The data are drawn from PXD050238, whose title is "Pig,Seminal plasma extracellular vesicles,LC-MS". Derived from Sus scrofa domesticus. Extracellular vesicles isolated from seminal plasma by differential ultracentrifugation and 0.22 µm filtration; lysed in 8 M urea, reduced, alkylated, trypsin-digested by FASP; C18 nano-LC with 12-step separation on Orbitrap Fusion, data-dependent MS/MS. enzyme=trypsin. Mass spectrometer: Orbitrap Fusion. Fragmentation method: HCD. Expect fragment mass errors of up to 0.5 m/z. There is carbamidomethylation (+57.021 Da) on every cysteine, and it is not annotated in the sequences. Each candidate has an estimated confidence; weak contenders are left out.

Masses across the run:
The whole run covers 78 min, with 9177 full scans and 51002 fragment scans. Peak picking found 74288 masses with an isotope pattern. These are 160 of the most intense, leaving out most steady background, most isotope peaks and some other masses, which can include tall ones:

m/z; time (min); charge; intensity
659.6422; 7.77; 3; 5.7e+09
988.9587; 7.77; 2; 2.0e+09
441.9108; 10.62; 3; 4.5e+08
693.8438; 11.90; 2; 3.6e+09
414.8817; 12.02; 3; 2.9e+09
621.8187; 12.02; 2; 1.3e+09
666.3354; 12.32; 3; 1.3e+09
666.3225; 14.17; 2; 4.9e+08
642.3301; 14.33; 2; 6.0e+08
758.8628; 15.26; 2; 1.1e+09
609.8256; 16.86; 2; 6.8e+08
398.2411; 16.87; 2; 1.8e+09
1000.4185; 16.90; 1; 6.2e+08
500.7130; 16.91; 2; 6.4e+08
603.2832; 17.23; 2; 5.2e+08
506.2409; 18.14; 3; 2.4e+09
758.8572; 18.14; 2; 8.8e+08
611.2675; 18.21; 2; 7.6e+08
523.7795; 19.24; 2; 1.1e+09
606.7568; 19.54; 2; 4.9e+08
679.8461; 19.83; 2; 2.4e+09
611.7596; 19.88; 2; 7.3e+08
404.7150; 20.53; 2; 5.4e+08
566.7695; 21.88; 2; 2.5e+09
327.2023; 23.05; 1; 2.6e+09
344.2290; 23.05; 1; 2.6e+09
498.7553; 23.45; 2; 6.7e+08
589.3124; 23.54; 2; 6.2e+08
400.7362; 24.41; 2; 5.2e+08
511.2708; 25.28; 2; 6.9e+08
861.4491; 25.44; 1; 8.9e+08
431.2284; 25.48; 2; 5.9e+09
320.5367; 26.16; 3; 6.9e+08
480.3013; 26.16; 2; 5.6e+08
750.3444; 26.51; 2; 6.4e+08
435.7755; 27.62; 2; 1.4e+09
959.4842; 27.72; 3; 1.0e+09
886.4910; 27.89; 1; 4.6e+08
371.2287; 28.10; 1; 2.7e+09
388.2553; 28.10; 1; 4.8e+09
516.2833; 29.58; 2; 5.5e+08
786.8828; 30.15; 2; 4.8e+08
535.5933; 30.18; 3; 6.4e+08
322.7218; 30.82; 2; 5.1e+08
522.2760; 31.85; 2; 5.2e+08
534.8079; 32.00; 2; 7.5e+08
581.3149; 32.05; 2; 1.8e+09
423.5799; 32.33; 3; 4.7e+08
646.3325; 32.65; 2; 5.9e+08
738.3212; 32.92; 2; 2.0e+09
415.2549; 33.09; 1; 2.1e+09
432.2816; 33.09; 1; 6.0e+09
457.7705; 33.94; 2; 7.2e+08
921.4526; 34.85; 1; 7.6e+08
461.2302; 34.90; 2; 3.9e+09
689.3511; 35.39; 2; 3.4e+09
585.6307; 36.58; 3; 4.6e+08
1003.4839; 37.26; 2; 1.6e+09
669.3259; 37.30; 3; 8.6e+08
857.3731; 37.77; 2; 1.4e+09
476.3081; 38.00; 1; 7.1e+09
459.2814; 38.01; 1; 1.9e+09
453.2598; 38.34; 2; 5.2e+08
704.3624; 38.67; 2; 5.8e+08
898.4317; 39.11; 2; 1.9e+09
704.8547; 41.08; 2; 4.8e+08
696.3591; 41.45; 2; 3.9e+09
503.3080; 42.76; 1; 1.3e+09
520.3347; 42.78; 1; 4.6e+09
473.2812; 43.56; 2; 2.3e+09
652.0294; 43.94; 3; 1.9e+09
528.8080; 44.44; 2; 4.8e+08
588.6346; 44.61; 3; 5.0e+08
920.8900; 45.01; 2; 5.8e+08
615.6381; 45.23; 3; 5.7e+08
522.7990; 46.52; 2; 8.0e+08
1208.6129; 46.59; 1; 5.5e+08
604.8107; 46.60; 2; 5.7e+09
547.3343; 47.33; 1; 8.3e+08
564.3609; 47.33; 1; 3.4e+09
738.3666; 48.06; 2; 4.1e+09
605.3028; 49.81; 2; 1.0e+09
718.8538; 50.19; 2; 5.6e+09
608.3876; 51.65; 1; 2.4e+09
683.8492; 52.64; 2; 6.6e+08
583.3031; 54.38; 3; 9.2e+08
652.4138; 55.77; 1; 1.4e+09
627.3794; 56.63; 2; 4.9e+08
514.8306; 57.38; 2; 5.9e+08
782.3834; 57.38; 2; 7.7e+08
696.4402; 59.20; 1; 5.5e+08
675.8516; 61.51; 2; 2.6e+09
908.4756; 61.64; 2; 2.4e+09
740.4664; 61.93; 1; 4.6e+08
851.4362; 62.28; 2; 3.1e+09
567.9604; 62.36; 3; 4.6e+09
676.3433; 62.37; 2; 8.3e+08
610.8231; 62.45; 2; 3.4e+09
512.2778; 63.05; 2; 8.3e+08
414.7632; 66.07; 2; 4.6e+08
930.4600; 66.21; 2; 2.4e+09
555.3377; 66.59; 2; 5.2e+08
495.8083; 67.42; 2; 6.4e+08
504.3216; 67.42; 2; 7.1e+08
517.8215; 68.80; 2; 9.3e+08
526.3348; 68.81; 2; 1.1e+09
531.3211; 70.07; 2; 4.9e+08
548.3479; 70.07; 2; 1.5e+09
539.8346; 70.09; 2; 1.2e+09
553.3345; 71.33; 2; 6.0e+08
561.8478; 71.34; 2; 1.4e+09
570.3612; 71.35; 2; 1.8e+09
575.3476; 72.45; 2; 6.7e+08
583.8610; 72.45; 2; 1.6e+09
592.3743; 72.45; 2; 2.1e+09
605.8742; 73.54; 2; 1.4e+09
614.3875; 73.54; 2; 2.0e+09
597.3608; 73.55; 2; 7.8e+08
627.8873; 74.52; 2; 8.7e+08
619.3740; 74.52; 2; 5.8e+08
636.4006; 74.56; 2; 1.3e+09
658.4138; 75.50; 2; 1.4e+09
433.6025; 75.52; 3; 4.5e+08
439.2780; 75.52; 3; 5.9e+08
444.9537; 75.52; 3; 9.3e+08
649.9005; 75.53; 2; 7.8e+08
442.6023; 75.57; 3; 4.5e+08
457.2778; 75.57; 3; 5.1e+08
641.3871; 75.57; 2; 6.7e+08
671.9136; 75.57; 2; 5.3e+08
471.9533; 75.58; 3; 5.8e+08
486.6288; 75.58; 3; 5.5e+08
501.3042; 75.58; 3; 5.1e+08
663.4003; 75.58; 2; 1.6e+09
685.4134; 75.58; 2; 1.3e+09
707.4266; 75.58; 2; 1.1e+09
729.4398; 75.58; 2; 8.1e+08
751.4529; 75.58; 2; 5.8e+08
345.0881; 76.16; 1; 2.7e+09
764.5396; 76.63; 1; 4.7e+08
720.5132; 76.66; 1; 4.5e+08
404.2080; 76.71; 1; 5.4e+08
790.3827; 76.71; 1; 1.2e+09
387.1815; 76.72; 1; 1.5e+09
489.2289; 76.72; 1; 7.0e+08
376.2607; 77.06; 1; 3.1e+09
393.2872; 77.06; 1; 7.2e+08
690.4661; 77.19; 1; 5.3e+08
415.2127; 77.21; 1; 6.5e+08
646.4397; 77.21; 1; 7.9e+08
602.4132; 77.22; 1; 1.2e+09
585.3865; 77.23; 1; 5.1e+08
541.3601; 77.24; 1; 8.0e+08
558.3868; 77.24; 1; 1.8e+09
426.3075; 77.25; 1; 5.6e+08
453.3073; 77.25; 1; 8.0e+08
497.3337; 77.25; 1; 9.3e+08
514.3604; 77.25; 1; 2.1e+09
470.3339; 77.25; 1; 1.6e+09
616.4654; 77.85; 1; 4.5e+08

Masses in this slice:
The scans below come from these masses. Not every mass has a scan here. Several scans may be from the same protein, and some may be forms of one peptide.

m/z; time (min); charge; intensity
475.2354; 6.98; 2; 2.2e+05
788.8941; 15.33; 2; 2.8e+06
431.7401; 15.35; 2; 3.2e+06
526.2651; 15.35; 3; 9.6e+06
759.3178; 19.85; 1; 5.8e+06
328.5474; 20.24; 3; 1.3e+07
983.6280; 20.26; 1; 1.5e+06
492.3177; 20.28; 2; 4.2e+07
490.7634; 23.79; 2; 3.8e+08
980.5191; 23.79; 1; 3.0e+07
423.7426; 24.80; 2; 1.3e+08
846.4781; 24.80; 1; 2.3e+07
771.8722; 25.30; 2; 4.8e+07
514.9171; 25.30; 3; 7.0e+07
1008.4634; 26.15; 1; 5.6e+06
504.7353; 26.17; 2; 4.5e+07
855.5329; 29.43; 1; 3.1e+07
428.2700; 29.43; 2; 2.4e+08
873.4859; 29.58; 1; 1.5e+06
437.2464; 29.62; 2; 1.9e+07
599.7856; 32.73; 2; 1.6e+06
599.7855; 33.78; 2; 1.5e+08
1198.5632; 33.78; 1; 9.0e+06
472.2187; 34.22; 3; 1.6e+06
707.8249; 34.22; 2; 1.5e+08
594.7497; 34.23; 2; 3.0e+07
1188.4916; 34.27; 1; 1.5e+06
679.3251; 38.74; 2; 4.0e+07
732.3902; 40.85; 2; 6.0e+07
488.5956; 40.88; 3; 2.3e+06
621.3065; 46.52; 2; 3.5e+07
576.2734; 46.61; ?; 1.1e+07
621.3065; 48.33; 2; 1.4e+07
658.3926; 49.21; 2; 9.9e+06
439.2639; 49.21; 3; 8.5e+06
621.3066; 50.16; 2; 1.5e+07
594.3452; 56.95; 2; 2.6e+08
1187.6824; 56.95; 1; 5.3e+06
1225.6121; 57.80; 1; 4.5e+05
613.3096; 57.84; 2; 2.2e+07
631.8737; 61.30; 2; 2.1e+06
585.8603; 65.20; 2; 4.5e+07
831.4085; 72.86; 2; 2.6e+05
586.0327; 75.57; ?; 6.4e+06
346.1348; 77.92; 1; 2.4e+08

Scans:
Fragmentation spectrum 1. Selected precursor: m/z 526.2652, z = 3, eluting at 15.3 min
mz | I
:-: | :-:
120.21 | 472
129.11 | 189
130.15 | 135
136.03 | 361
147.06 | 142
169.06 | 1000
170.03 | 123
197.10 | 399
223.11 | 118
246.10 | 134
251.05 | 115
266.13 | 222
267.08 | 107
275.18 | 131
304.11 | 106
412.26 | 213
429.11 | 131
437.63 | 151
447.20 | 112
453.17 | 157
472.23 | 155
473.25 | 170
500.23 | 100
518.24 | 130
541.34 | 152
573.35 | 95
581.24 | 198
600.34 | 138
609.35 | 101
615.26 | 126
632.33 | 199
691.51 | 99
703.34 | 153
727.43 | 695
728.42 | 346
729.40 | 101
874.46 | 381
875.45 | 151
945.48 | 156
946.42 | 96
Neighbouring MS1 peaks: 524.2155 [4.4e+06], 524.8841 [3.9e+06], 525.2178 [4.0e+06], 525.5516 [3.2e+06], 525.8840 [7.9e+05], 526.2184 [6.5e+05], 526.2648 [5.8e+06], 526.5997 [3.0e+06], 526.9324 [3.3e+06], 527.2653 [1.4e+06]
Labelled peaks:
ion	m/z
y1	147.06
y2	275.18
y3	412.26
y4	541.34
y6	727.43
y7	874.46
y7(2+)	437.63
y8	945.48
y8(2+)	473.25
y11(2+)	609.35
b2	197.10
b4	447.20
b5	518.24
b6	632.33
b7	703.34
y1-H2O	129.11
y11-H2O(2+)	600.34
b5-H2O	500.23
b6-NH3	615.26
a2	169.06
immonium F	120.21
immonium Y	136.03
y6 M+1	728.42
y7 M+1	875.45
y8 M+1	946.42
Call: PVYSANAFGEEHKK 99%

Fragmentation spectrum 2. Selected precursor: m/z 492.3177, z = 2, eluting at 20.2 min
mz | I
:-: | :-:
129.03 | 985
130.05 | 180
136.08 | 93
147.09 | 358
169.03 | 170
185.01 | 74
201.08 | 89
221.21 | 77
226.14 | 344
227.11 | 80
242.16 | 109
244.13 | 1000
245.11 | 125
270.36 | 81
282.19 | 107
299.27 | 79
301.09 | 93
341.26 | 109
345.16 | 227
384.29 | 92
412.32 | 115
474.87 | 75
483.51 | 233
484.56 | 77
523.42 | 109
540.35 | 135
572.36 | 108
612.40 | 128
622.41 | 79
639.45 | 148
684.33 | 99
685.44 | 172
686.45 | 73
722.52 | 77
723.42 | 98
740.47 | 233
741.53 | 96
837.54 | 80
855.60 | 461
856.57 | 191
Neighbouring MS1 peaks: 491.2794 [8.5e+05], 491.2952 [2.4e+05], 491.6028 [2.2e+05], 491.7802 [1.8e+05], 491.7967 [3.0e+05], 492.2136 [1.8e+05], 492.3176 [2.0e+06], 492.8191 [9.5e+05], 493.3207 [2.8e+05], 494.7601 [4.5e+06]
Labelled peaks:
ion	m/z
y1	147.09
y2	244.13
y3	345.16
y5	572.36
y6	685.44
y8	855.60
b3	299.27
b4	412.32
b5	540.35
b6	639.45
b7	740.47
y1-H2O	129.03
y2-H2O	226.14
b2-NH3	169.03
b3-NH3	282.19
b5-NH3	523.42
b6-NH3	622.41
b7-H2O	722.52
b7-NH3	723.42
a4	384.29
precursor-H2O(2+)	483.51
y6 M+1	686.45
b7 M+1	741.53
y8 M+1	856.57
Call: KGLLQVTPK 99%

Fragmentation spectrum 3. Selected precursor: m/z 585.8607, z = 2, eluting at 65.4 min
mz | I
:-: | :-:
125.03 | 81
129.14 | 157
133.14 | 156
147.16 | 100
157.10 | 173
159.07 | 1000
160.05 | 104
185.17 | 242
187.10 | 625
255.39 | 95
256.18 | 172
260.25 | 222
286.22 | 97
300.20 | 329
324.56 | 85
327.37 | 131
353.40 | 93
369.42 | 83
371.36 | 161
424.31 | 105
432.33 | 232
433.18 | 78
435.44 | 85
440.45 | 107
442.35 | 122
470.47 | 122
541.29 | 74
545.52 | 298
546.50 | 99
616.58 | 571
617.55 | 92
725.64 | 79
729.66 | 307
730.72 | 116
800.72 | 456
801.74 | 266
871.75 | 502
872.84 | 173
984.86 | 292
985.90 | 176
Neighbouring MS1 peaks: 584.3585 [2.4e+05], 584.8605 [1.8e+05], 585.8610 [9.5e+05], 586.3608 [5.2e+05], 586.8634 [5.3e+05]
Labelled peaks:
ion	m/z
y1	147.16
y2	260.25
y4	432.33
y5	545.52
y6	616.58
y7	729.66
y8	800.72
y9	871.75
y10	984.86
b2	187.10
b3	300.20
b4	371.36
b5	442.35
y1-H2O	129.14
b4-H2O	353.40
b5-H2O	424.31
a2	159.07
y4 M+1	433.18
y5 M+1	546.50
y6 M+1	617.55
y7 M+1	730.72
y8 M+1	801.74
y9 M+1	872.84
y10 M+1	985.90
Call: SVLAALALGN(+0.98)LK 98%

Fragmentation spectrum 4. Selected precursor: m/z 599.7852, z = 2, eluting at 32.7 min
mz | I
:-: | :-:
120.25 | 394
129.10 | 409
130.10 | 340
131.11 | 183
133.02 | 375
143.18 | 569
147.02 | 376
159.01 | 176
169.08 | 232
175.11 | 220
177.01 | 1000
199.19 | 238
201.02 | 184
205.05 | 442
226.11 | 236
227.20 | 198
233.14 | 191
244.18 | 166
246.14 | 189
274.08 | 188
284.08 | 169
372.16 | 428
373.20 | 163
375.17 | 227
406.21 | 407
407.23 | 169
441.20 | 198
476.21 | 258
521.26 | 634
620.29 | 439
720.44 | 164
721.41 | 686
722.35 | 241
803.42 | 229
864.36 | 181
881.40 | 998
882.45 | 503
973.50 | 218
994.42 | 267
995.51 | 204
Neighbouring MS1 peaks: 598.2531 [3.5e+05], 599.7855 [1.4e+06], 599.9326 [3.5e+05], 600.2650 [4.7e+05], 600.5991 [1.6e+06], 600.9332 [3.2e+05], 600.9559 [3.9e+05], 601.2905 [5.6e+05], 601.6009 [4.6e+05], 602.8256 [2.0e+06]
Labelled peaks:
ion	m/z
y1	147.02
y2	246.14
y3	406.21
y4	521.26
y5	620.29
y6	721.41
y7	881.40
y7(2+)	441.20
y8	994.42
b2	205.05
y1-H2O	129.10
y7-NH3	864.36
a2	177.01
immonium F	120.25
y6 M+1	722.35
y7 M+1	882.45
y8 M+1	995.51
Call: GFICTVDCVK 99%

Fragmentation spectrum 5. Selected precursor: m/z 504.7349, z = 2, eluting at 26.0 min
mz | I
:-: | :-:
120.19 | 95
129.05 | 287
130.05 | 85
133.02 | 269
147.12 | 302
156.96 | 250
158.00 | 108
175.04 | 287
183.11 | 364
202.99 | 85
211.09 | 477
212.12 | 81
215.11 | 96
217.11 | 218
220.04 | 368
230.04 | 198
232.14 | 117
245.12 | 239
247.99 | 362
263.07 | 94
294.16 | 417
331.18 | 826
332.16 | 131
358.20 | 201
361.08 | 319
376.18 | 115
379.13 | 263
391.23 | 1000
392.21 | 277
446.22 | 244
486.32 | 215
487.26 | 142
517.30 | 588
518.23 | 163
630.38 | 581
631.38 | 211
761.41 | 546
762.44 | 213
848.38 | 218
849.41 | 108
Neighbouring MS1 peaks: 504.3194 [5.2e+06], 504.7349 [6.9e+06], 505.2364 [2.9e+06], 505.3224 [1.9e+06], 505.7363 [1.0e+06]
Labelled peaks:
ion	m/z
y1	175.04
y2	232.14
y3	331.18
y4	446.22
y5	517.30
y6	630.38
y7	761.41
y8	848.38
b2	247.99
b3	379.13
y2-NH3	215.11
b2-H2O	230.04
b3-H2O	361.08
a1	133.02
a2	220.04
y5 M+1	518.23
y6 M+1	631.38
y7 M+1	762.44
y8 M+1	849.41
Call: CSMLAN(+0.98)VGR 98%

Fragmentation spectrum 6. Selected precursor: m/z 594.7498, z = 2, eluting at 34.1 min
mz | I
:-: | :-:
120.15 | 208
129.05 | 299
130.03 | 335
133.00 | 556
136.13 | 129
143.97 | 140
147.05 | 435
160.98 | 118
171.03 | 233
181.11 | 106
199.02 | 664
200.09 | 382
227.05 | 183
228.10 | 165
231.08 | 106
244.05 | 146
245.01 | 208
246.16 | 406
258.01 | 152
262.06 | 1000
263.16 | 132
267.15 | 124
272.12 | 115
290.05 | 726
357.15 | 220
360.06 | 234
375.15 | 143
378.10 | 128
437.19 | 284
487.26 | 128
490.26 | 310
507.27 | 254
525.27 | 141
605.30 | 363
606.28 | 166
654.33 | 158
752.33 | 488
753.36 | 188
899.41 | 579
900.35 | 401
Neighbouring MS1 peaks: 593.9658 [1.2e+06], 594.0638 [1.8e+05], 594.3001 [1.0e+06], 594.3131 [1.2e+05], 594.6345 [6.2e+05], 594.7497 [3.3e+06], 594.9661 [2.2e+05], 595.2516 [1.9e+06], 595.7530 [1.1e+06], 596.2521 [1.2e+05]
Labelled peaks:
ion	m/z
y1	147.05
y2	246.16
y3	375.15
y4	490.26
y5	605.30
y6	752.33
y7	899.41
b2	290.05
b3	437.19
y1-H2O	129.05
y3-H2O	357.15
b2-H2O	272.12
a1	133.00
a2	262.06
immonium F	120.15
y5 M+1	606.28
y6 M+1	753.36
y7 M+1	900.35
Call: CEFFDDEVK 99%

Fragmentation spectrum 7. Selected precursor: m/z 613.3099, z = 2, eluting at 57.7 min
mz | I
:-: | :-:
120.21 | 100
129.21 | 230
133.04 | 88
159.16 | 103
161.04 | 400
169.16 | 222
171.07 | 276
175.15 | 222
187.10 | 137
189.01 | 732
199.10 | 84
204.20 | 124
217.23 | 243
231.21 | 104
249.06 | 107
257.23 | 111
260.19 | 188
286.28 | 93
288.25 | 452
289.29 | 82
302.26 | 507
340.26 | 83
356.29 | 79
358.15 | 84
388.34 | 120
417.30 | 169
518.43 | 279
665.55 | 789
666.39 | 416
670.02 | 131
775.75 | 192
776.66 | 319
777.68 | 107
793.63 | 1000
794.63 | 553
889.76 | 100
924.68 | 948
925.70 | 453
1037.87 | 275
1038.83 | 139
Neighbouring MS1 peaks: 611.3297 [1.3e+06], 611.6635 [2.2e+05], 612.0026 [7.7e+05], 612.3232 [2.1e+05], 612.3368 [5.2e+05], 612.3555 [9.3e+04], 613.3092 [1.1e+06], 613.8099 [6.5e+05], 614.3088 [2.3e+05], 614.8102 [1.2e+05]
Labelled peaks:
ion	m/z
y1	175.15
y2	288.25
y3	417.30
y4	518.43
y5	665.55
y6	793.63
y7	924.68
y8	1037.87
b2	189.01
b3	302.26
b2-H2O	171.07
a2	161.04
immonium F	120.21
y5 M+1	666.39
y6 M+1	794.63
y7 M+1	925.70
y8 M+1	1038.83
Call: GMLMQFTEIR 99%

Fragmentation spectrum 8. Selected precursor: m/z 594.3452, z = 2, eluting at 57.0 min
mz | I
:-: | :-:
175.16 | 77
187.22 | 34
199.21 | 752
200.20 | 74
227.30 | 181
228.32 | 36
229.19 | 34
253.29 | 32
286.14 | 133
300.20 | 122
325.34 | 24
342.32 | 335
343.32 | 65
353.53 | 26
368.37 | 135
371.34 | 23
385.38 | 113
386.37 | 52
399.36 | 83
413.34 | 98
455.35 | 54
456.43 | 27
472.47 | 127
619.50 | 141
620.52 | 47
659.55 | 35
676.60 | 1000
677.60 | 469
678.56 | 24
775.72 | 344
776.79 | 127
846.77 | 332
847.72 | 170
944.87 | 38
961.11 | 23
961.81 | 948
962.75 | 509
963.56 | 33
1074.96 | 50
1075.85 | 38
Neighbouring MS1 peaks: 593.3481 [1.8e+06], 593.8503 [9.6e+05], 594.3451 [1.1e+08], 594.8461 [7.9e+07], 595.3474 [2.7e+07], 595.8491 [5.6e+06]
Labelled peaks:
ion	m/z
y1	175.16
y3	385.38
y4	472.47
y5	619.50
y6	676.60
y7	775.72
y8	846.77
y9	961.81
b2	227.30
b3	342.32
b4	413.34
y3-NH3	368.37
y4-NH3	455.35
y6-NH3	659.55
b3-NH3	325.34
a2	199.21
y5 M+1	620.52
y6 M+1	677.60
y7 M+1	776.79
y8 M+1	847.72
y9 M+1	962.75
Call: LIDAVGFSPLR 99%

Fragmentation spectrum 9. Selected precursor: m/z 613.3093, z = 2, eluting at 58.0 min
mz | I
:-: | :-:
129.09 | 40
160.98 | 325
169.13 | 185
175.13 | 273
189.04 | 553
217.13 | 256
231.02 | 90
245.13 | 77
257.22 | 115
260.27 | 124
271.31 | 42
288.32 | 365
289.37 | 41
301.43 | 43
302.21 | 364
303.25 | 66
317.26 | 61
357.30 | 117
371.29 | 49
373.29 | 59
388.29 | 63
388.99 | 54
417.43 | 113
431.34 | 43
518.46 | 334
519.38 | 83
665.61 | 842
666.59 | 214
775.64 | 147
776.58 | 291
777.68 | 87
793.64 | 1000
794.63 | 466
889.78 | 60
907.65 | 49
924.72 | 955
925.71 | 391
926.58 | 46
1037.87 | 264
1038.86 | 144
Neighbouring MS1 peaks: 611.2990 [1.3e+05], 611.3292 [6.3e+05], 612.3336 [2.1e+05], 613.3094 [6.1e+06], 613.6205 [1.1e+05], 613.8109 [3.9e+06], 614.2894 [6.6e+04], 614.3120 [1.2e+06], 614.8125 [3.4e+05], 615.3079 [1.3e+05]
Same precursor as scan 7 and at about the same time. Recurring here: that scan's y1, y2, y3, y4, y5, y6, y7 and y8.
Labelled peaks:
ion	m/z
y1	175.13
y2	288.32
y3	417.43
y4	518.46
y5	665.61
y6	793.64
y7	924.72
y8	1037.87
b2	189.04
b3	302.21
y2-NH3	271.31
y6-H2O	775.64
y6-NH3	776.58
y6-H2O(2+)	388.29
y7-NH3	907.65
y4 M+1	519.38
y5 M+1	666.59
y6-NH3 M+1	777.68
y6 M+1	794.63
y7 M+1	925.71
y8 M+1	1038.86
Call: GMLMQFTEIR 99%

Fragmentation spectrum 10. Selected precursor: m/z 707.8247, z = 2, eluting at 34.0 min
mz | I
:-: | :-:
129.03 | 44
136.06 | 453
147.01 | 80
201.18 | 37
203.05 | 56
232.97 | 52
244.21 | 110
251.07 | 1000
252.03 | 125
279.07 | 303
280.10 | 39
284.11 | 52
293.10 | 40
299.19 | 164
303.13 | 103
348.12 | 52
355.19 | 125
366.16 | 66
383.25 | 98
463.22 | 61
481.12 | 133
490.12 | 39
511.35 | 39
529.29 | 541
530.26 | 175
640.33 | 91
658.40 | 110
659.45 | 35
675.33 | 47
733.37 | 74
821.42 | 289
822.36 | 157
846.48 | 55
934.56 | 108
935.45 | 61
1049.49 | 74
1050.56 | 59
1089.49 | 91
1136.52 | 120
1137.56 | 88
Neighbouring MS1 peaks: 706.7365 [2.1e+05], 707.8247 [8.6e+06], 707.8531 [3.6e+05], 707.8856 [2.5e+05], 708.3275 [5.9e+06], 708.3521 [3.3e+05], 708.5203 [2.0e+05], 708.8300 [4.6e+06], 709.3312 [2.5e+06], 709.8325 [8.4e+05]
Labelled peaks:
ion	m/z
y1	147.01
y3	303.13
y5	529.29
y6	658.40
y7	821.42
y8	934.56
y9	1049.49
y10	1136.52
b2	279.07
b3	366.16
b4	481.12
y1-H2O	129.03
y5-H2O	511.35
y6-H2O	640.33
b3-H2O	348.12
b4-H2O	463.22
a2	251.07
immonium Y	136.06
y5 M+1	530.26
y6 M+1	659.45
y7 M+1	822.36
y8 M+1	935.45
y9 M+1	1050.56
y10 M+1	1137.56
Call: DYSDIYEPEGVK 99%

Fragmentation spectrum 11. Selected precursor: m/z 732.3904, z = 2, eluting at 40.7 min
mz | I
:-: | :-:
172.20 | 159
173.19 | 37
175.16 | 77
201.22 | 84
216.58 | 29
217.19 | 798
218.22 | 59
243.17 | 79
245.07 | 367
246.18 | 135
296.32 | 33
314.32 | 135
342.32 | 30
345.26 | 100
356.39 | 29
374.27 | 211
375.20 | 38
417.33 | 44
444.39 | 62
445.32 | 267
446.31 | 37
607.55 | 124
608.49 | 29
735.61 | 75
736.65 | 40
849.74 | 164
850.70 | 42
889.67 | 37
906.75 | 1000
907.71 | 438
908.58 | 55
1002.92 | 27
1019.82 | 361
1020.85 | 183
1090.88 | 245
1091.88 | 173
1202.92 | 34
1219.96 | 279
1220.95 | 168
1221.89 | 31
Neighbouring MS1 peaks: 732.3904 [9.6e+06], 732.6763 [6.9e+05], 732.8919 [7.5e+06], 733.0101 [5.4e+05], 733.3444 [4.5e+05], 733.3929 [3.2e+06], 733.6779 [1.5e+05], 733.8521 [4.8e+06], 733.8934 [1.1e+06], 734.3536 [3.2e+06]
Labelled peaks:
ion	m/z
y1	175.16
y3	345.26
y4	444.39
y5	607.55
y6	735.61
y7	849.74
y8	906.75
y9	1019.82
y10	1090.88
y11	1219.96
b2	245.07
b3	374.27
b4	445.32
y8-NH3	889.67
y11-NH3	1202.92
b3-H2O	356.39
a2	217.19
a4	417.33
b3 M+1	375.20
b4 M+1	446.31
y5 M+1	608.49
y6 M+1	736.65
y7 M+1	850.70
y8 M+1	907.71
y9 M+1	1020.85
y10 M+1	1091.88
y11 M+1	1220.95
Call: MIEAIGNQYVVAR 99%

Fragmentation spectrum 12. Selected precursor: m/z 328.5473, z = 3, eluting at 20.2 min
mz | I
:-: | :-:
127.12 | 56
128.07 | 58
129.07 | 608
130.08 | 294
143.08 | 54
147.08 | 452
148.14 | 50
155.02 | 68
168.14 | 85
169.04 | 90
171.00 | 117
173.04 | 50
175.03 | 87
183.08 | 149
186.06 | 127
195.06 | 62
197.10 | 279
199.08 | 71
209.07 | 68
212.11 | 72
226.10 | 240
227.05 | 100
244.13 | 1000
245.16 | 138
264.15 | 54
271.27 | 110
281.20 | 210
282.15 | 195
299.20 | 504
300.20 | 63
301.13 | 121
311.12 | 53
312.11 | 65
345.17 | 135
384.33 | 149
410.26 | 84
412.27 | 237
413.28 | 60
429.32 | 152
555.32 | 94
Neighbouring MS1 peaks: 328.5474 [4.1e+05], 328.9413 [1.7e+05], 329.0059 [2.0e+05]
The same neutral mass as scan 2, at another charge and at about the same time. Shared peaks include that scan's b3, b4, y1, y2 and y3.
Labelled peaks:
ion	m/z
y1	147.08
y2	244.13
y3	345.17
y3(2+)	173.04
b2	186.06
b3	299.20
b4	412.27
y1-H2O	129.07
y2-H2O	226.10
y5-NH3	555.32
b2-H2O	168.14
b2-NH3	169.04
b3-H2O	281.20
b8-H2O(2+)	410.26
b4 M+1	413.28
Call: KGLLQVTPK 99%

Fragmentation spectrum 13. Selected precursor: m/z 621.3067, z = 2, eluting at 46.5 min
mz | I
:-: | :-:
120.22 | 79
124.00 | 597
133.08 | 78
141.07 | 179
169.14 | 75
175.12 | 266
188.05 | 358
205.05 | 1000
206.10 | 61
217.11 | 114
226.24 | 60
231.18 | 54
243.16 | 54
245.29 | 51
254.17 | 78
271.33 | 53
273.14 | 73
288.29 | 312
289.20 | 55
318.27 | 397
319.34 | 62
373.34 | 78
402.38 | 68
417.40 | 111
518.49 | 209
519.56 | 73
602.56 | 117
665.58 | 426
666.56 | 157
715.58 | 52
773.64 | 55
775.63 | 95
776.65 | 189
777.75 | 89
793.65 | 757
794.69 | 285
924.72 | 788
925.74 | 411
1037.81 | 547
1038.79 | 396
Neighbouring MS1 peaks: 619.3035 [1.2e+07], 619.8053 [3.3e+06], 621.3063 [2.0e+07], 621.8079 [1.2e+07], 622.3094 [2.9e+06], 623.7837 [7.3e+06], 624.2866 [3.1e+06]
Relative to scan 7, this peptide measures about 15.99 Da heavier. Recurring here: that scan's y1, y2, y3, y4, y5, y6, y7 and y8. Shifted by that mass: scan 7's b2 to 205.05, b3 to 318.27.
Labelled peaks:
ion	m/z
y1	175.12
y2	288.29
y3	417.40
y4	518.49
y5	665.58
y6	793.65
y7	924.72
y8	1037.81
b2	205.05
b3	318.27
y2-NH3	271.33
y6-H2O	775.63
y6-NH3	776.65
immonium F	120.22
y5 M+1	666.56
y6-NH3 M+1	777.75
y6 M+1	794.69
y7 M+1	925.74
y8 M+1	1038.79
Call: GM(+15.99)LMQFTEIR 99%

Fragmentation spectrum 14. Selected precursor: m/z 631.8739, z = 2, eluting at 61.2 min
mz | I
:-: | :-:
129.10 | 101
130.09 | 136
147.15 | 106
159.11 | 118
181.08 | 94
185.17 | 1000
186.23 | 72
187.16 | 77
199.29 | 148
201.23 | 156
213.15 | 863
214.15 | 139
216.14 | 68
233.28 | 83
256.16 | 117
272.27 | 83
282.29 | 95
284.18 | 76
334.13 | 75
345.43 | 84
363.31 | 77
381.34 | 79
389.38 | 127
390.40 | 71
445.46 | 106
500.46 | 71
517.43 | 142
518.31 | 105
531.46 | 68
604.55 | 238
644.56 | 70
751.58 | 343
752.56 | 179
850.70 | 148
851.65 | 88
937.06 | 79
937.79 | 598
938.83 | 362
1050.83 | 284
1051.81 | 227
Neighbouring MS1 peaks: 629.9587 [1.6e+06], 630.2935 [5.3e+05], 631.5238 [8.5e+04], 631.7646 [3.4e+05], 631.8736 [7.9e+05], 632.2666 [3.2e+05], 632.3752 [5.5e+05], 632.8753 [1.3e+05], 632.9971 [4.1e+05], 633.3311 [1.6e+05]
Labelled peaks:
ion	m/z
y1	147.15
y3	389.38
y4	517.43
y5	604.55
y6	751.58
y7	850.70
y8	937.79
y9	1050.83
b2	213.15
y4-NH3	500.46
a2	185.17
y6 M+1	752.56
y7 M+1	851.65
y8 M+1	938.83
y9 M+1	1051.81
Call: VLISVFSQIEK 99%

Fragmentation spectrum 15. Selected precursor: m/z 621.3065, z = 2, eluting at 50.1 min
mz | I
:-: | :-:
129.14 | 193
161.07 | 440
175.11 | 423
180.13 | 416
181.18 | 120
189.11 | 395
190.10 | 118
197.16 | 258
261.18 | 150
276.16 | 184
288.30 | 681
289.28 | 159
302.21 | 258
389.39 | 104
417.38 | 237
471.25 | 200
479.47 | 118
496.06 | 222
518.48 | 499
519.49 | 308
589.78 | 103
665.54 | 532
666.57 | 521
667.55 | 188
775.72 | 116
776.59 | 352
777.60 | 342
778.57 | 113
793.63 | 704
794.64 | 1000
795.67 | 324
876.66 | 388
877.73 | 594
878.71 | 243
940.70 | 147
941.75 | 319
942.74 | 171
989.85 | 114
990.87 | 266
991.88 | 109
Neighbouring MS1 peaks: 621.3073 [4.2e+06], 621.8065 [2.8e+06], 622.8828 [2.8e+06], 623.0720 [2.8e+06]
The same precursor as scan 13, but 4 min later. A modification may sit on another residue here, which would move the fragments between the two sites. Recurring here: scan 13's y1, y2, y3, y4, y5 and y6.
Labelled peaks:
ion	m/z
y1	175.11
y2	288.30
y3	417.38
y4	518.48
y5	665.54
y6	793.63
y7	940.70
b2	189.11
b3	302.21
a2	161.07
Call: GMLM(+15.99)QFTEIR 99%

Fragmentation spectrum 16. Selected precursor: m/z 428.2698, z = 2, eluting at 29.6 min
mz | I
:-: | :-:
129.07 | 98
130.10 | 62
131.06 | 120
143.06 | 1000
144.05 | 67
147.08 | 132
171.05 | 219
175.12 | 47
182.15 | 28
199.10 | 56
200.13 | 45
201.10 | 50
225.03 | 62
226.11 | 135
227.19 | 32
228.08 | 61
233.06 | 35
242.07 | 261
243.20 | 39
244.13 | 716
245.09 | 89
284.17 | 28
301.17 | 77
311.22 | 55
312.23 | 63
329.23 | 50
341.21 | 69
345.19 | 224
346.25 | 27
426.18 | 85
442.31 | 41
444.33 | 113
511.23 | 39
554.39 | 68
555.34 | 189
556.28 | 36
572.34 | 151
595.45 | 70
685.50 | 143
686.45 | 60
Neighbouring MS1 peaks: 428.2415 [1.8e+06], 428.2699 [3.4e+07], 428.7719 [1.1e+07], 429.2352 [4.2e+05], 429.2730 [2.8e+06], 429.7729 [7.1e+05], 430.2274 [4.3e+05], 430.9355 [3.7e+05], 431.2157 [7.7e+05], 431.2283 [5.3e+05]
Against scan 12, the neutral mass is about 128.10 Da lighter. The peaks in common include that scan's y1, y2 and y3. Shifted by that mass: scan 12's b3 to 171.05 (b2 here), b4 to 284.17 (b3 here).
Labelled peaks:
ion	m/z
y1	147.08
y2	244.13
y3	345.19
y4	444.33
y5	572.34
y6	685.50
b2	171.05
b3	284.17
b5	511.23
y1-H2O	129.07
y2-H2O	226.11
y4-H2O	426.18
y5-H2O	554.39
y5-NH3	555.34
a2	143.06
y5-NH3 M+1	556.28
y6 M+1	686.45
Call: GLLQVTPK 99%

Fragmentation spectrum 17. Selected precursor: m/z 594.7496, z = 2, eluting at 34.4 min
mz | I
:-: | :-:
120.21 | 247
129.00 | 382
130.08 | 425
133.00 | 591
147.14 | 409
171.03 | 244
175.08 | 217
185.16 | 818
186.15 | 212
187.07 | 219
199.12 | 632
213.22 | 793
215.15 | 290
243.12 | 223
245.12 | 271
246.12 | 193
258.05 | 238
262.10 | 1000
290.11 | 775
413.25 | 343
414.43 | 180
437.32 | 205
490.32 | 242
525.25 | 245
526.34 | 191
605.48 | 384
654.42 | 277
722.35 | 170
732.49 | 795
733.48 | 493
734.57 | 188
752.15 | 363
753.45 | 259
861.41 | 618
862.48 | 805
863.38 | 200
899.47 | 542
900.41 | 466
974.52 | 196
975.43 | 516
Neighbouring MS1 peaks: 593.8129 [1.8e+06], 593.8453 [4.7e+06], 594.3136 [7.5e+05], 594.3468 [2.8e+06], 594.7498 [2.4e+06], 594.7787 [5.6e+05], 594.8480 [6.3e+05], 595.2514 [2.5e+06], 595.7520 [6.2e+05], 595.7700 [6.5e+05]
Same precursor as scan 6 and at about the same time. Recurring here: scan 6's b2, b3, y1, y4, y5 and y7.
Labelled peaks:
ion	m/z
y1	147.14
y4	490.32
y5	605.48
y7	899.47
b2	290.11
b3	437.32
a1	133.00
a2	262.10
immonium F	120.21
Call: CEFFDDEVK 99%

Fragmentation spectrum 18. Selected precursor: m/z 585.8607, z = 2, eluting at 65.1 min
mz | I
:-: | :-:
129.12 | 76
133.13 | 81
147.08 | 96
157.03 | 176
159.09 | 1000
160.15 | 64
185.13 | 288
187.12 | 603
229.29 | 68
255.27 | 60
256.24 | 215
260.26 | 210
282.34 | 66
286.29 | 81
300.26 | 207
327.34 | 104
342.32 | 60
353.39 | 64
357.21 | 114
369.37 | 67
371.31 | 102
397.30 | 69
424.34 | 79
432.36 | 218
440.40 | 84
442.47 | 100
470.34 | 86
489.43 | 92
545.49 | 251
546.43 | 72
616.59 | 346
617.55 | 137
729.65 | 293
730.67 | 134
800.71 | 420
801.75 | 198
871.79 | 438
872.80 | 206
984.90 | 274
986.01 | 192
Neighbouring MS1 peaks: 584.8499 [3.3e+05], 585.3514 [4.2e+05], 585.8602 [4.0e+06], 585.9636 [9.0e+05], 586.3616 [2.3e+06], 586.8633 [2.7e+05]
Same precursor as scan 3 and at about the same time. The peaks in common include scan 3's y2, y4, y5, y6, y7, y8, y9 and y10.
Labelled peaks:
ion	m/z
y1	147.08
y2	260.26
y4	432.36
y5	545.49
y6	616.59
y7	729.65
y8	800.71
y9	871.79
y10	984.90
b2	187.12
b3	300.26
b4	371.31
b5	442.47
y1-H2O	129.12
b3-H2O	282.34
b4-H2O	353.39
b5-H2O	424.34
a2	159.09
y5 M+1	546.43
y6 M+1	617.55
y7 M+1	730.67
y8 M+1	801.75
y9 M+1	872.80
y10 M+1	986.01
Call: SVLAALALGN(+0.98)LK 95%

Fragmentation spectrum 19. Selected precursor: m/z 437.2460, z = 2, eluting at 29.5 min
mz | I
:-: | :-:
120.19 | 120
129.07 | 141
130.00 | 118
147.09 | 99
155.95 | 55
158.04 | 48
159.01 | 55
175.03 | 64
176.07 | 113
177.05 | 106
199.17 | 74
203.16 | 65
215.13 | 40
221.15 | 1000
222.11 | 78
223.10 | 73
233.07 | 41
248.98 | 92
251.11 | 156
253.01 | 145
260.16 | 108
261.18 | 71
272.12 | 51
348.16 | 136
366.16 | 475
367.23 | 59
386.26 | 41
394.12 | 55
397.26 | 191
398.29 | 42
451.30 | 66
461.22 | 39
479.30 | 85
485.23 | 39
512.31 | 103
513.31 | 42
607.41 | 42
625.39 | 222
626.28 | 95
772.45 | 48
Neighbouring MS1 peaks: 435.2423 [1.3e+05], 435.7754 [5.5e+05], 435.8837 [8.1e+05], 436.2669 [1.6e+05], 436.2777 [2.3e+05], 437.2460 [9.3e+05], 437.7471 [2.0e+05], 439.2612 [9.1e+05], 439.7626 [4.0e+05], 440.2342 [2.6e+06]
Labelled peaks:
ion	m/z
y1	147.09
y2	260.16
y3	397.26
y4	512.31
y5	625.39
y6	772.45
b2	248.98
y1-H2O	129.07
y5-H2O	607.41
a2	221.15
immonium F	120.19
y3 M+1	398.29
y4 M+1	513.31
y5 M+1	626.28
Call: TFLDHLK 99%

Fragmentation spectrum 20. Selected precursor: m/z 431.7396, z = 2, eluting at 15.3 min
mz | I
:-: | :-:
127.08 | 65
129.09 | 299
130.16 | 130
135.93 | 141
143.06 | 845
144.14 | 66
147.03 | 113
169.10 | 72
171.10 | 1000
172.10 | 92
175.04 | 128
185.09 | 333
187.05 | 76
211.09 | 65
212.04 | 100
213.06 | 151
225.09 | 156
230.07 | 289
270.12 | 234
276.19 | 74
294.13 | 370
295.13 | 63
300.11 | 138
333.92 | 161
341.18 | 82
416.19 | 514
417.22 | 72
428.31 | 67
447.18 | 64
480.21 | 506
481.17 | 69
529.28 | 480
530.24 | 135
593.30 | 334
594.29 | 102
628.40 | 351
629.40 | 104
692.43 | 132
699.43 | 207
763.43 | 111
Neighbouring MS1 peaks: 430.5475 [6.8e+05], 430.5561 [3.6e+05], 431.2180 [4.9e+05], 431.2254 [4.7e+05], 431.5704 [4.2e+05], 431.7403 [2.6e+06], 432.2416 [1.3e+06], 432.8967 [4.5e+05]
Labelled peaks:
ion	m/z
y1	147.03
y2	294.13
y4	480.21
y5	593.30
y6	692.43
y7	763.43
b2	171.10
b3	270.12
y1-H2O	129.09
y2-H2O	276.19
a2	143.06
y4 M+1	481.17
y5 M+1	594.29
Call: VAVIGEM(+15.99)K 99%

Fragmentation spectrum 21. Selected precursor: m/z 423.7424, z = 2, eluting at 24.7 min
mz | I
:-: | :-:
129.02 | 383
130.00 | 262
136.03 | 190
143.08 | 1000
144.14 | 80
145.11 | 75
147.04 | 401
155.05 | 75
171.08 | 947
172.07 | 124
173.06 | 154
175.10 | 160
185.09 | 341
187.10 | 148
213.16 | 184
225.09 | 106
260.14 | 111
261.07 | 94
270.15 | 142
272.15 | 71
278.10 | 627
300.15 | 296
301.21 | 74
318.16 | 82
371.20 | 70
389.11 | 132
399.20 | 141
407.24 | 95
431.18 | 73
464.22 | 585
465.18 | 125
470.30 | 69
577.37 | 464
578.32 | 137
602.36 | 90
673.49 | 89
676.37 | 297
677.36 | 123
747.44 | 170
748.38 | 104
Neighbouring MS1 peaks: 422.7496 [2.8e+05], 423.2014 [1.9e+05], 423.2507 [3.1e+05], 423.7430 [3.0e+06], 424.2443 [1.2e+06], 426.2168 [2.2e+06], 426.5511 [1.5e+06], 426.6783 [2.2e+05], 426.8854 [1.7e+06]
Against scan 20, this peptide measures about 15.99 Da lighter. Recurring here: that scan's b2, b3 and y1. Shifted by that mass: scan 20's y2 to 278.10, y4 to 464.22, y5 to 577.37, y6 to 676.37, y7 to 747.44.
Labelled peaks:
ion	m/z
y1	147.04
y2	278.10
y3	407.24
y4	464.22
y5	577.37
y6	676.37
y7	747.44
b2	171.08
b3	270.15
y1-H2O	129.02
y2-H2O	260.14
a2	143.08
y4 M+1	465.18
y5 M+1	578.32
y6 M+1	677.36
y7 M+1	748.38
Call: VAVIGEMK 99%

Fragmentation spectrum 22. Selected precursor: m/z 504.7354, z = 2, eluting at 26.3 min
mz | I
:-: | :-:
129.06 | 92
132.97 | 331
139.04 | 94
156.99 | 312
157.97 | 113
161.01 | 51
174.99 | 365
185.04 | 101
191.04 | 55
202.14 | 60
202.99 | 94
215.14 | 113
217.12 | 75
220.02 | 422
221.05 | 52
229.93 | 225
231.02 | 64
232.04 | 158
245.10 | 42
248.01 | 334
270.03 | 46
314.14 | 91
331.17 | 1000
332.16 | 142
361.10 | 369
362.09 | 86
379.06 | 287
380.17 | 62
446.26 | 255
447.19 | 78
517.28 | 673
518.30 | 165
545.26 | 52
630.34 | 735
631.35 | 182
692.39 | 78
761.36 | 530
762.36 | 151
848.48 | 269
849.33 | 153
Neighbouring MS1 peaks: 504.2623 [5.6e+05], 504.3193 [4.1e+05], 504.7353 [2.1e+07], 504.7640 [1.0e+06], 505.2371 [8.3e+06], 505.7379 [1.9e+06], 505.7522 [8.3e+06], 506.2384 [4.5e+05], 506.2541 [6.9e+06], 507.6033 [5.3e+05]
Same precursor as scan 5 and at about the same time. The peaks in common include that scan's y1, y2, y3, y4, y5, y6, y7 and y8.
Labelled peaks:
ion	m/z
y1	174.99
y2	232.04
y3	331.17
y4	446.26
y5	517.28
y6	630.34
y7	761.36
y8	848.48
b2	248.01
b3	379.06
y1-H2O	156.99
y3-NH3	314.14
b2-H2O	229.93
b3-H2O	361.10
b5-H2O	545.26
a1	132.97
a2	220.02
b3-H2O M+1	362.09
b3 M+1	380.17
y4 M+1	447.19
y5 M+1	518.30
y6 M+1	631.35
y7 M+1	762.36
y8 M+1	849.33
Call: CSMLAN(+0.98)VGR 98%

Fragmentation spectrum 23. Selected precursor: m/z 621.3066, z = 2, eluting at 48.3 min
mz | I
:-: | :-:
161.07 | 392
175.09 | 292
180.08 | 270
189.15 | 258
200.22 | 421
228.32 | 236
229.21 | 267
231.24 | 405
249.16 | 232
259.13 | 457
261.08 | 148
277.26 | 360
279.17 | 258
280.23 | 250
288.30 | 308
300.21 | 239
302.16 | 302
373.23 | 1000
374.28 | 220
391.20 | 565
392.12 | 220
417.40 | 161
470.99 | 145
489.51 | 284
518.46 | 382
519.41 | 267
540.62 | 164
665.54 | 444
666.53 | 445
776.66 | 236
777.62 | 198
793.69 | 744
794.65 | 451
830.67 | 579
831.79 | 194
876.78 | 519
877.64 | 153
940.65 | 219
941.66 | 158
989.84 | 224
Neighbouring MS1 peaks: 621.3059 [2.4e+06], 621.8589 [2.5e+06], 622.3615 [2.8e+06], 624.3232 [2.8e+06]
The same precursor as scan 13, but 2 min later. A modification may sit on another residue here, which would move the fragments between the two sites. Shared peaks include scan 13's y1, y2, y3, y4, y5 and y6.
Labelled peaks:
ion	m/z
y1	175.09
y2	288.30
y3	417.40
y4	518.46
y5	665.54
y6	793.69
y7	940.65
y7(2+)	470.99
b2	189.15
b3	302.16
a2	161.07
y6 M+1	794.65
y7 M+1	941.66
Call: GMLM(+15.99)QFTEIR 99%

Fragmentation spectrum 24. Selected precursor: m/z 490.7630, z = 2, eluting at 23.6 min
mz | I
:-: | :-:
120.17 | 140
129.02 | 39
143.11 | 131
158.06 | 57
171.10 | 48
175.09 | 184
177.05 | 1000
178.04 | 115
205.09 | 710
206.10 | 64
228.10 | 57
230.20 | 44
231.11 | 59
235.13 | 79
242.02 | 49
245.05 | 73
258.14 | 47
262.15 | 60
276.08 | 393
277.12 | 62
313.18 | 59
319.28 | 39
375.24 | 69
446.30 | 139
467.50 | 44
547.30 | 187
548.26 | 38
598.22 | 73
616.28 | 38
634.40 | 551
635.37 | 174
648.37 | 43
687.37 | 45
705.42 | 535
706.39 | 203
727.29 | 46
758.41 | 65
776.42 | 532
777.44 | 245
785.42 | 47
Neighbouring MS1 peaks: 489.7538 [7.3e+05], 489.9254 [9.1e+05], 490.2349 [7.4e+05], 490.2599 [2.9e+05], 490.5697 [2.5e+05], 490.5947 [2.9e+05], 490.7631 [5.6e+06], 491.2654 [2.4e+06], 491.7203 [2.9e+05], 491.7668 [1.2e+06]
Labelled peaks:
ion	m/z
y1	175.09
y2	262.15
y3	375.24
y4	446.30
y5	547.30
y6	634.40
y7	705.42
y8	776.42
b2	205.09
b3	276.08
y1-NH3	158.06
y2-NH3	245.05
y6-H2O	616.28
y7-H2O	687.37
y8-H2O	758.41
b3-H2O	258.14
a2	177.05
a4	319.28
immonium F	120.17
y5 M+1	548.26
y6 M+1	635.37
y7 M+1	706.39
y8 M+1	777.44
Call: GFAASTALSR 99%

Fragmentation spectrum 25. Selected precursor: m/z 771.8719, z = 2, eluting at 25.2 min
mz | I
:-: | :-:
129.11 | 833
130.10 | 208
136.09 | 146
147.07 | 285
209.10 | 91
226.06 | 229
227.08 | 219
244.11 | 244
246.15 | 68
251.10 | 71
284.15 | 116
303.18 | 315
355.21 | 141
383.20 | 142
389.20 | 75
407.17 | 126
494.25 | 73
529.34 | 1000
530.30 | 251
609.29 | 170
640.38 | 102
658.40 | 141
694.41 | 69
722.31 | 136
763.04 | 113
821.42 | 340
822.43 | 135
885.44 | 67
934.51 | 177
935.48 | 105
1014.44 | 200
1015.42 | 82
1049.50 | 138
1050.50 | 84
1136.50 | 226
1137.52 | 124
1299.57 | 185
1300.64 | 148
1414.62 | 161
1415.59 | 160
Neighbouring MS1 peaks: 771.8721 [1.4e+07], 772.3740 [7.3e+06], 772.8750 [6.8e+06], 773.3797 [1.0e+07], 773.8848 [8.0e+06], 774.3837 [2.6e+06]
Against scan 10, this peptide measures about 128.09 Da heavier. Recurring here: scan 10's y1, y3, y5, y6, y7, y8, y9 and y10. Shifted by that mass: scan 10's b2 to 407.17 (b3 here), b3 to 494.25 (b4 here), b4 to 609.29 (b5 here).
Labelled peaks:
ion	m/z
y1	147.07
y2	246.15
y3	303.18
y5	529.34
y6	658.40
y7	821.42
y8	934.51
y9	1049.50
y10	1136.50
y11	1299.57
y12	1414.62
b2	244.11
b3	407.17
b4	494.25
b5	609.29
b6	722.31
b7	885.44
b8	1014.44
y1-H2O	129.11
b2-H2O	226.06
b3-H2O	389.20
a6	694.41
y6-H2O or b11-H2O(2+)	640.38
precursor-H2O(2+)	763.04
immonium Y	136.09
y5 M+1	530.30
y7 M+1	822.43
y8 M+1	935.48
b8 M+1	1015.42
y9 M+1	1050.50
y10 M+1	1137.52
y11 M+1	1300.64
y12 M+1	1415.59
Call: KDYSDIYEPEGVK 99%

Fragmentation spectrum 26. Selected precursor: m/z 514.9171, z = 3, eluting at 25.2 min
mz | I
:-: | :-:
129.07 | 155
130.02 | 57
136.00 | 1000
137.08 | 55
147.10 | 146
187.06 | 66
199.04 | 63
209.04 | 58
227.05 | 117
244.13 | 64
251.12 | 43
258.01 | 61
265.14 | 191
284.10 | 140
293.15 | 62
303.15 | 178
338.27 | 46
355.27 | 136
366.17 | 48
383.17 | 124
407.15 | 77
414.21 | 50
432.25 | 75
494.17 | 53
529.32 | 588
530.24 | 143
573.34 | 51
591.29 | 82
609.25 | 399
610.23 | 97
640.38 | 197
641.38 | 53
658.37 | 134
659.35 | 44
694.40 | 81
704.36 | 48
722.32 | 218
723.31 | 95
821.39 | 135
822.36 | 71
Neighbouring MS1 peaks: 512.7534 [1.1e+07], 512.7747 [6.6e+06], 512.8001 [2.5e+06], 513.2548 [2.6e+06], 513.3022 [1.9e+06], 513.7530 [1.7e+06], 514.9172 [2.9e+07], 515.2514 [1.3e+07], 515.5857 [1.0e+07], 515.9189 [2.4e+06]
Same neutral mass as scan 25, at another charge and at about the same time. Shared peaks include scan 25's b4, b5, b6, y1, y3, y5, y6 and y7.
Labelled peaks:
ion	m/z
y1	147.10
y3	303.15
y4	432.25
y5	529.32
y5(2+)	265.14
y6	658.37
y7	821.39
b2	244.13
b3	407.15
b4	494.17
b5	609.25
b6	722.32
y1-H2O	129.07
y4-H2O	414.21
b2-NH3	227.05
b5-H2O	591.29
b6-H2O	704.36
b11-H2O(2+) or y6-H2O	640.38
immonium Y	136.00
y5 M+1	530.24
b5 M+1	610.23
y6 M+1	659.35
b6 M+1	723.31
y7 M+1	822.36
Call: KDYSDIYEPEGVK 99%

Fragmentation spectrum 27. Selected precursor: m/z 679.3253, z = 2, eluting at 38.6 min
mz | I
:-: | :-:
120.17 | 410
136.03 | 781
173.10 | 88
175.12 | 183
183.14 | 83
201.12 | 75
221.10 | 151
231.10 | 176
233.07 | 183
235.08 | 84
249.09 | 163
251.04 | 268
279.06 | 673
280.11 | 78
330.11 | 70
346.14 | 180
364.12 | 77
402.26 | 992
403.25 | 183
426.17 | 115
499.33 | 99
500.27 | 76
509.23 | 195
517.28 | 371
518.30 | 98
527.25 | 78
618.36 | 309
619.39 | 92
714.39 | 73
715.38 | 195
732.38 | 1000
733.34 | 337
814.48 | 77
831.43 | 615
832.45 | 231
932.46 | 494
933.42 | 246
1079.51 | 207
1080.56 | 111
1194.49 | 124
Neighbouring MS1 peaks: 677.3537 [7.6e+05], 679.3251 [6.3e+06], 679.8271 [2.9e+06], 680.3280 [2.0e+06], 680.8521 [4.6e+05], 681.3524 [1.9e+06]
Labelled peaks:
ion	m/z
y1	175.12
y4	402.26
y5	517.28
y6	618.36
y7	732.38
y8	831.43
y9	932.46
y10	1079.51
y11	1194.49
b2	279.06
b3	426.17
b4	527.25
y7-H2O	714.39
y7-NH3	715.38
y8-NH3	814.48
b4-H2O	509.23
a2	251.04
y5-H2O or a4	499.33
immonium F	120.17
y4 M+1	403.25
y5 M+1	518.30
y6 M+1	619.39
y7 M+1	733.34
y8 M+1	832.45
y9 M+1	933.42
y10 M+1	1080.56
Call: YDFTVNTN(+0.98)GGLR 85%; else something else 15%

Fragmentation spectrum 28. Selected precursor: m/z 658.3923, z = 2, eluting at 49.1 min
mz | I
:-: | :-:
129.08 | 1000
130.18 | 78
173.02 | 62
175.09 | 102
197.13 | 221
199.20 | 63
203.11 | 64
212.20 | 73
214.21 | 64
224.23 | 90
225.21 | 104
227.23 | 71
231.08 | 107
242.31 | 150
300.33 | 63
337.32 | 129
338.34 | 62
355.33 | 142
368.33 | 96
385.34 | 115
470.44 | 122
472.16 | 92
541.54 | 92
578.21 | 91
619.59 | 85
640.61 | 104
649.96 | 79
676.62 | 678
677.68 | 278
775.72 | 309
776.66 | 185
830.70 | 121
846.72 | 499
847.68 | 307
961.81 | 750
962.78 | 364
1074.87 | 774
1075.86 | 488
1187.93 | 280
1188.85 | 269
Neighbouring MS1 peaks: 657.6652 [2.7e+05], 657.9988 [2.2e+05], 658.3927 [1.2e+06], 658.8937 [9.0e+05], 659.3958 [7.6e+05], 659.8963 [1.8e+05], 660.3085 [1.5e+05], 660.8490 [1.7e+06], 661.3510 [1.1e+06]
Relative to scan 8, the neutral mass is about 128.09 Da heavier. Shared peaks include that scan's y1, y3, y5, y6, y7, y8 and y9. Shifted by that mass: scan 8's b2 to 355.33 (b3 here), b3 to 470.44 (b4 here), b4 to 541.54 (b5 here).
Labelled peaks:
ion	m/z
y1	175.09
y3	385.34
y5	619.59
y6	676.62
y7	775.72
y8	846.72
y9	961.81
y10	1074.87
y11	1187.93
b2	242.31
b3	355.33
b4	470.44
b5	541.54
b6	640.61
y3-NH3	368.33
b2-H2O	224.23
b2-NH3	225.21
b3-H2O	337.32
a2	214.21
y6 M+1	677.68
y7 M+1	776.66
y8 M+1	847.68
y9 M+1	962.78
y10 M+1	1075.86
Call: KLIDAVGFSPLR 99%

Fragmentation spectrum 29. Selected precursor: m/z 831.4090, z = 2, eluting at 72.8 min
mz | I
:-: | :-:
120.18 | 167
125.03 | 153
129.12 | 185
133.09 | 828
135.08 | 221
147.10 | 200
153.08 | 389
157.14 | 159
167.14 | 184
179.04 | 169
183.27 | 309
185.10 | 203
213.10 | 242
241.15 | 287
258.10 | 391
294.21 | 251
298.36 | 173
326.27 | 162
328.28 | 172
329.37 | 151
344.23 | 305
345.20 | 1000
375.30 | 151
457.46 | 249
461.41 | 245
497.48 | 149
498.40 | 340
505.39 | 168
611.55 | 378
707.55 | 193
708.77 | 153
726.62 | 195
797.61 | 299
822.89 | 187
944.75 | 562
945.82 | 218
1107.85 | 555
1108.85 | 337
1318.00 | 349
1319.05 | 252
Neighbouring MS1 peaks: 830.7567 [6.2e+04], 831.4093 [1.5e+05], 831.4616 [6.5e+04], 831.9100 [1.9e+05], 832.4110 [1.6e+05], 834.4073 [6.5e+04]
Labelled peaks:
ion	m/z
y1	147.10
y2	294.21
y4	498.40
y5	611.55
y6	726.62
y7	797.61
y8	944.75
y9	1107.85
y11	1318.00
b2	258.10
b3	345.20
a1	133.09
precursor-H2O(2+)	822.89
immonium F	120.18
y8 M+1	945.82
y9 M+1	1108.85
y11 M+1	1319.05
Call: CPSPLYFAN(+0.98)IGFFK 99%

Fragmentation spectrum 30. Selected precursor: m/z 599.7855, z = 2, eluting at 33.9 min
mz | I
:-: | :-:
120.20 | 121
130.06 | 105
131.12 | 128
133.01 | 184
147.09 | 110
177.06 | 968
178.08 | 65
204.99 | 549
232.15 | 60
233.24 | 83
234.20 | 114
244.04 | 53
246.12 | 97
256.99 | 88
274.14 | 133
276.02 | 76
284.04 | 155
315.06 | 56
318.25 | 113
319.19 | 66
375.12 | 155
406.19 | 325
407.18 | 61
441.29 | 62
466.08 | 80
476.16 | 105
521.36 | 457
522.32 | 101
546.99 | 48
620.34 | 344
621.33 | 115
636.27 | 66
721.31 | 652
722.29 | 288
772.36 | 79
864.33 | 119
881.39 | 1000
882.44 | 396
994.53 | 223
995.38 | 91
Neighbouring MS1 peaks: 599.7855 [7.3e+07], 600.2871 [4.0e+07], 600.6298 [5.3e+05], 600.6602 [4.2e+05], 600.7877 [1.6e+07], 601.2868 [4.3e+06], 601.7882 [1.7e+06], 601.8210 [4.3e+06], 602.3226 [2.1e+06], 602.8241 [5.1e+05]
Same precursor as scan 4. Shared peaks include that scan's y2, y3, y4, y5, y6, y7, y7(2+) and y8.
Labelled peaks:
ion	m/z
y1	147.09
y2	246.12
y3	406.19
y4	521.36
y5	620.34
y6	721.31
y7	881.39
y7(2+)	441.29
y8	994.53
b2	204.99
b3	318.25
y1-NH3	130.06
y7-NH3	864.33
a2	177.06
immonium F	120.20
y3 M+1	407.18
y4 M+1	522.32
y5 M+1	621.33
y6 M+1	722.29
y7 M+1	882.44
y8 M+1	995.38
Call: GFICTVDCVK 99%

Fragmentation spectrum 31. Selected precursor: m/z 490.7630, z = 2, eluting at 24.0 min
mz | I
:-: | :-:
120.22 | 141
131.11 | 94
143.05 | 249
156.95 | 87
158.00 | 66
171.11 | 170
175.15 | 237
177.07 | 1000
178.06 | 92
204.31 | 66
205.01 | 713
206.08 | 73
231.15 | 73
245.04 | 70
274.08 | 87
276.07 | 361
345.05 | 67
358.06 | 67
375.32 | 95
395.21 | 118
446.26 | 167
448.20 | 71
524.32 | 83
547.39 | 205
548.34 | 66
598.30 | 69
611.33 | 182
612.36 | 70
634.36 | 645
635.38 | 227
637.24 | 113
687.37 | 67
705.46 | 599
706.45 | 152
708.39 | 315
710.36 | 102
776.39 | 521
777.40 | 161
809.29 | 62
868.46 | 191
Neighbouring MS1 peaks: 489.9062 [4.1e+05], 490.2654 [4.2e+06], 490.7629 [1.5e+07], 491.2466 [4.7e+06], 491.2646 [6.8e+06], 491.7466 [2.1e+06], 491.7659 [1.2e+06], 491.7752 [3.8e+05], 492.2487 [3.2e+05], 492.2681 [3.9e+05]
Same precursor as scan 24 and at about the same time. Shared peaks include scan 24's b3, y1, y3, y4, y5, y6, y7 and y8.
Labelled peaks:
ion	m/z
y1	175.15
y3	375.32
y4	446.26
y5	547.39
y5(2+)	274.08
y6	634.36
y7	705.46
y8	776.39
b2	205.01
b3	276.07
y2-NH3	245.04
y7-H2O	687.37
a2	177.07
immonium F	120.22
y5 M+1	548.34
y6 M+1	635.38
y7 M+1	706.45
y8 M+1	777.40
Call: GFAASTALSR 99%

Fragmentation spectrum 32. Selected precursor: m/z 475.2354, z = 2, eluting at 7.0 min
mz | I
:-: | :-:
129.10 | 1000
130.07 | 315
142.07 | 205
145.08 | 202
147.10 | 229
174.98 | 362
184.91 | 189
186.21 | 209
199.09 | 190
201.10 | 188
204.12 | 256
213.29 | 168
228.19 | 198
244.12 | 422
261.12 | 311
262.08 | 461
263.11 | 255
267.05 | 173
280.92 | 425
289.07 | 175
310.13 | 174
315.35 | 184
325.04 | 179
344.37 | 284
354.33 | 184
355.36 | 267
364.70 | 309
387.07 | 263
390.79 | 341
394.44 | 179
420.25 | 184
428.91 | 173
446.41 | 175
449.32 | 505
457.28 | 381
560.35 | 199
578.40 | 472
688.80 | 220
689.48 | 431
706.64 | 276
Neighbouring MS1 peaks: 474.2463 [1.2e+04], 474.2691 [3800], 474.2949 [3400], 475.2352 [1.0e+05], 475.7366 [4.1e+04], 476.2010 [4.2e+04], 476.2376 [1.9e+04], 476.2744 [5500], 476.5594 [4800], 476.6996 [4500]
Labelled peaks:
ion	m/z
y1	147.10
y2	204.12
y3	261.12
y5	449.32
y6	578.40
b2	145.08
b3	244.12
b7	689.48
y1-H2O	129.10
y2-H2O	186.21
b4-NH3	355.36
y6-H2O or a6	560.35
Call: SGVQESTGGK 99%

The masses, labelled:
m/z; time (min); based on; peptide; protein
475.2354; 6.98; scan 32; SGVQESTGGK; SLC26A3
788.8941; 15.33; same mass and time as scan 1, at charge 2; PVYSANAFGEEHKK; SLC26A3
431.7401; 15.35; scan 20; VAVIGEM(+15.99)K; SLC26A3
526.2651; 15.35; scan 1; PVYSANAFGEEHKK; SLC26A3
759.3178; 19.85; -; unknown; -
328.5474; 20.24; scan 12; KGLLQVTPK; SLC26A3
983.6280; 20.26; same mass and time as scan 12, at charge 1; KGLLQVTPK; SLC26A3
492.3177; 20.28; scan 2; KGLLQVTPK; SLC26A3
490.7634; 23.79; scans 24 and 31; GFAASTALSR; SLC26A3
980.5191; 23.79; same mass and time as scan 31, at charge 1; GFAASTALSR; SLC26A3
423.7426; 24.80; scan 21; VAVIGEMK; SLC26A3
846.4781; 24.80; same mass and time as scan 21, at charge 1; VAVIGEMK; SLC26A3
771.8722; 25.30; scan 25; KDYSDIYEPEGVK; SLC26A3
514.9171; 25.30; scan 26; KDYSDIYEPEGVK; SLC26A3
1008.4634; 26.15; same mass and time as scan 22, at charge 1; CSMLAN(+0.98)VGR; SLC26A3
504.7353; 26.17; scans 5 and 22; CSMLAN(+0.98)VGR; SLC26A3
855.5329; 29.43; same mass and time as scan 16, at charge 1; GLLQVTPK; SLC26A3
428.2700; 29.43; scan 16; GLLQVTPK; SLC26A3
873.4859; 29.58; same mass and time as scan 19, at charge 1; TFLDHLK; SLC26A3
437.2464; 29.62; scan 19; TFLDHLK; SLC26A3
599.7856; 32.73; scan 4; GFICTVDCVK; SLC26A3
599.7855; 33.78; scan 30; GFICTVDCVK; SLC26A3
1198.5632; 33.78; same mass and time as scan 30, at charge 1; GFICTVDCVK; SLC26A3
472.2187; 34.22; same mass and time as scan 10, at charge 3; DYSDIYEPEGVK; SLC26A3
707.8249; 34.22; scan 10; DYSDIYEPEGVK; SLC26A3
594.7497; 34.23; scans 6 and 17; CEFFDDEVK; SLC26A3
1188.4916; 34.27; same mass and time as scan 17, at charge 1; CEFFDDEVK; SLC26A3
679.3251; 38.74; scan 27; YDFTVNTN(+0.98)GGLR; SLC26A3
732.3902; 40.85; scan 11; MIEAIGNQYVVAR; SLC26A3
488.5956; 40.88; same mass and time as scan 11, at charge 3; MIEAIGNQYVVAR; SLC26A3
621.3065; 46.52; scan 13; GM(+15.99)LMQFTEIR; SLC26A3
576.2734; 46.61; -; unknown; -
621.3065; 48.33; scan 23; GMLM(+15.99)QFTEIR; SLC26A3
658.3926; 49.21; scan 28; KLIDAVGFSPLR; SLC26A3
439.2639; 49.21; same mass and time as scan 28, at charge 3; KLIDAVGFSPLR; SLC26A3
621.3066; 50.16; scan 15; GMLM(+15.99)QFTEIR; SLC26A3
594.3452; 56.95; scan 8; LIDAVGFSPLR; SLC26A3
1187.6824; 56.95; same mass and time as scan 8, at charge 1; LIDAVGFSPLR; SLC26A3
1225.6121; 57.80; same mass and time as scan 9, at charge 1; GMLMQFTEIR; SLC26A3
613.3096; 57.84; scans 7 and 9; GMLMQFTEIR; SLC26A3
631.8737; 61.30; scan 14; VLISVFSQIEK; SLC26A3
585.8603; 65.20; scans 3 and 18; SVLAALALGN(+0.98)LK; SLC26A3
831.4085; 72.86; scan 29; CPSPLYFAN(+0.98)IGFFK; SLC26A3
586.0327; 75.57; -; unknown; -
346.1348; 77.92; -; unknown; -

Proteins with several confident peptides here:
- Scans 1, 2, 3, 4, 5, 6, 7, 8, 9, 10, 11, 12, 13, 14, 15, 16, 17, 18, 19, 20, 21, 22, 23, 24, 25, 26, 27, 28, 29, 30, 31 and 32: 20 peptides of STAS domain-containing protein (SLC26A3, A0A8D1TF17). These scans cover residues 1-27, 34-40, 241-251, 310-317, 385-404, 433-454, 503-511, 519-531, 535-548, 550-561, 579-597, 692-700 and 736-747 of its 759 residues.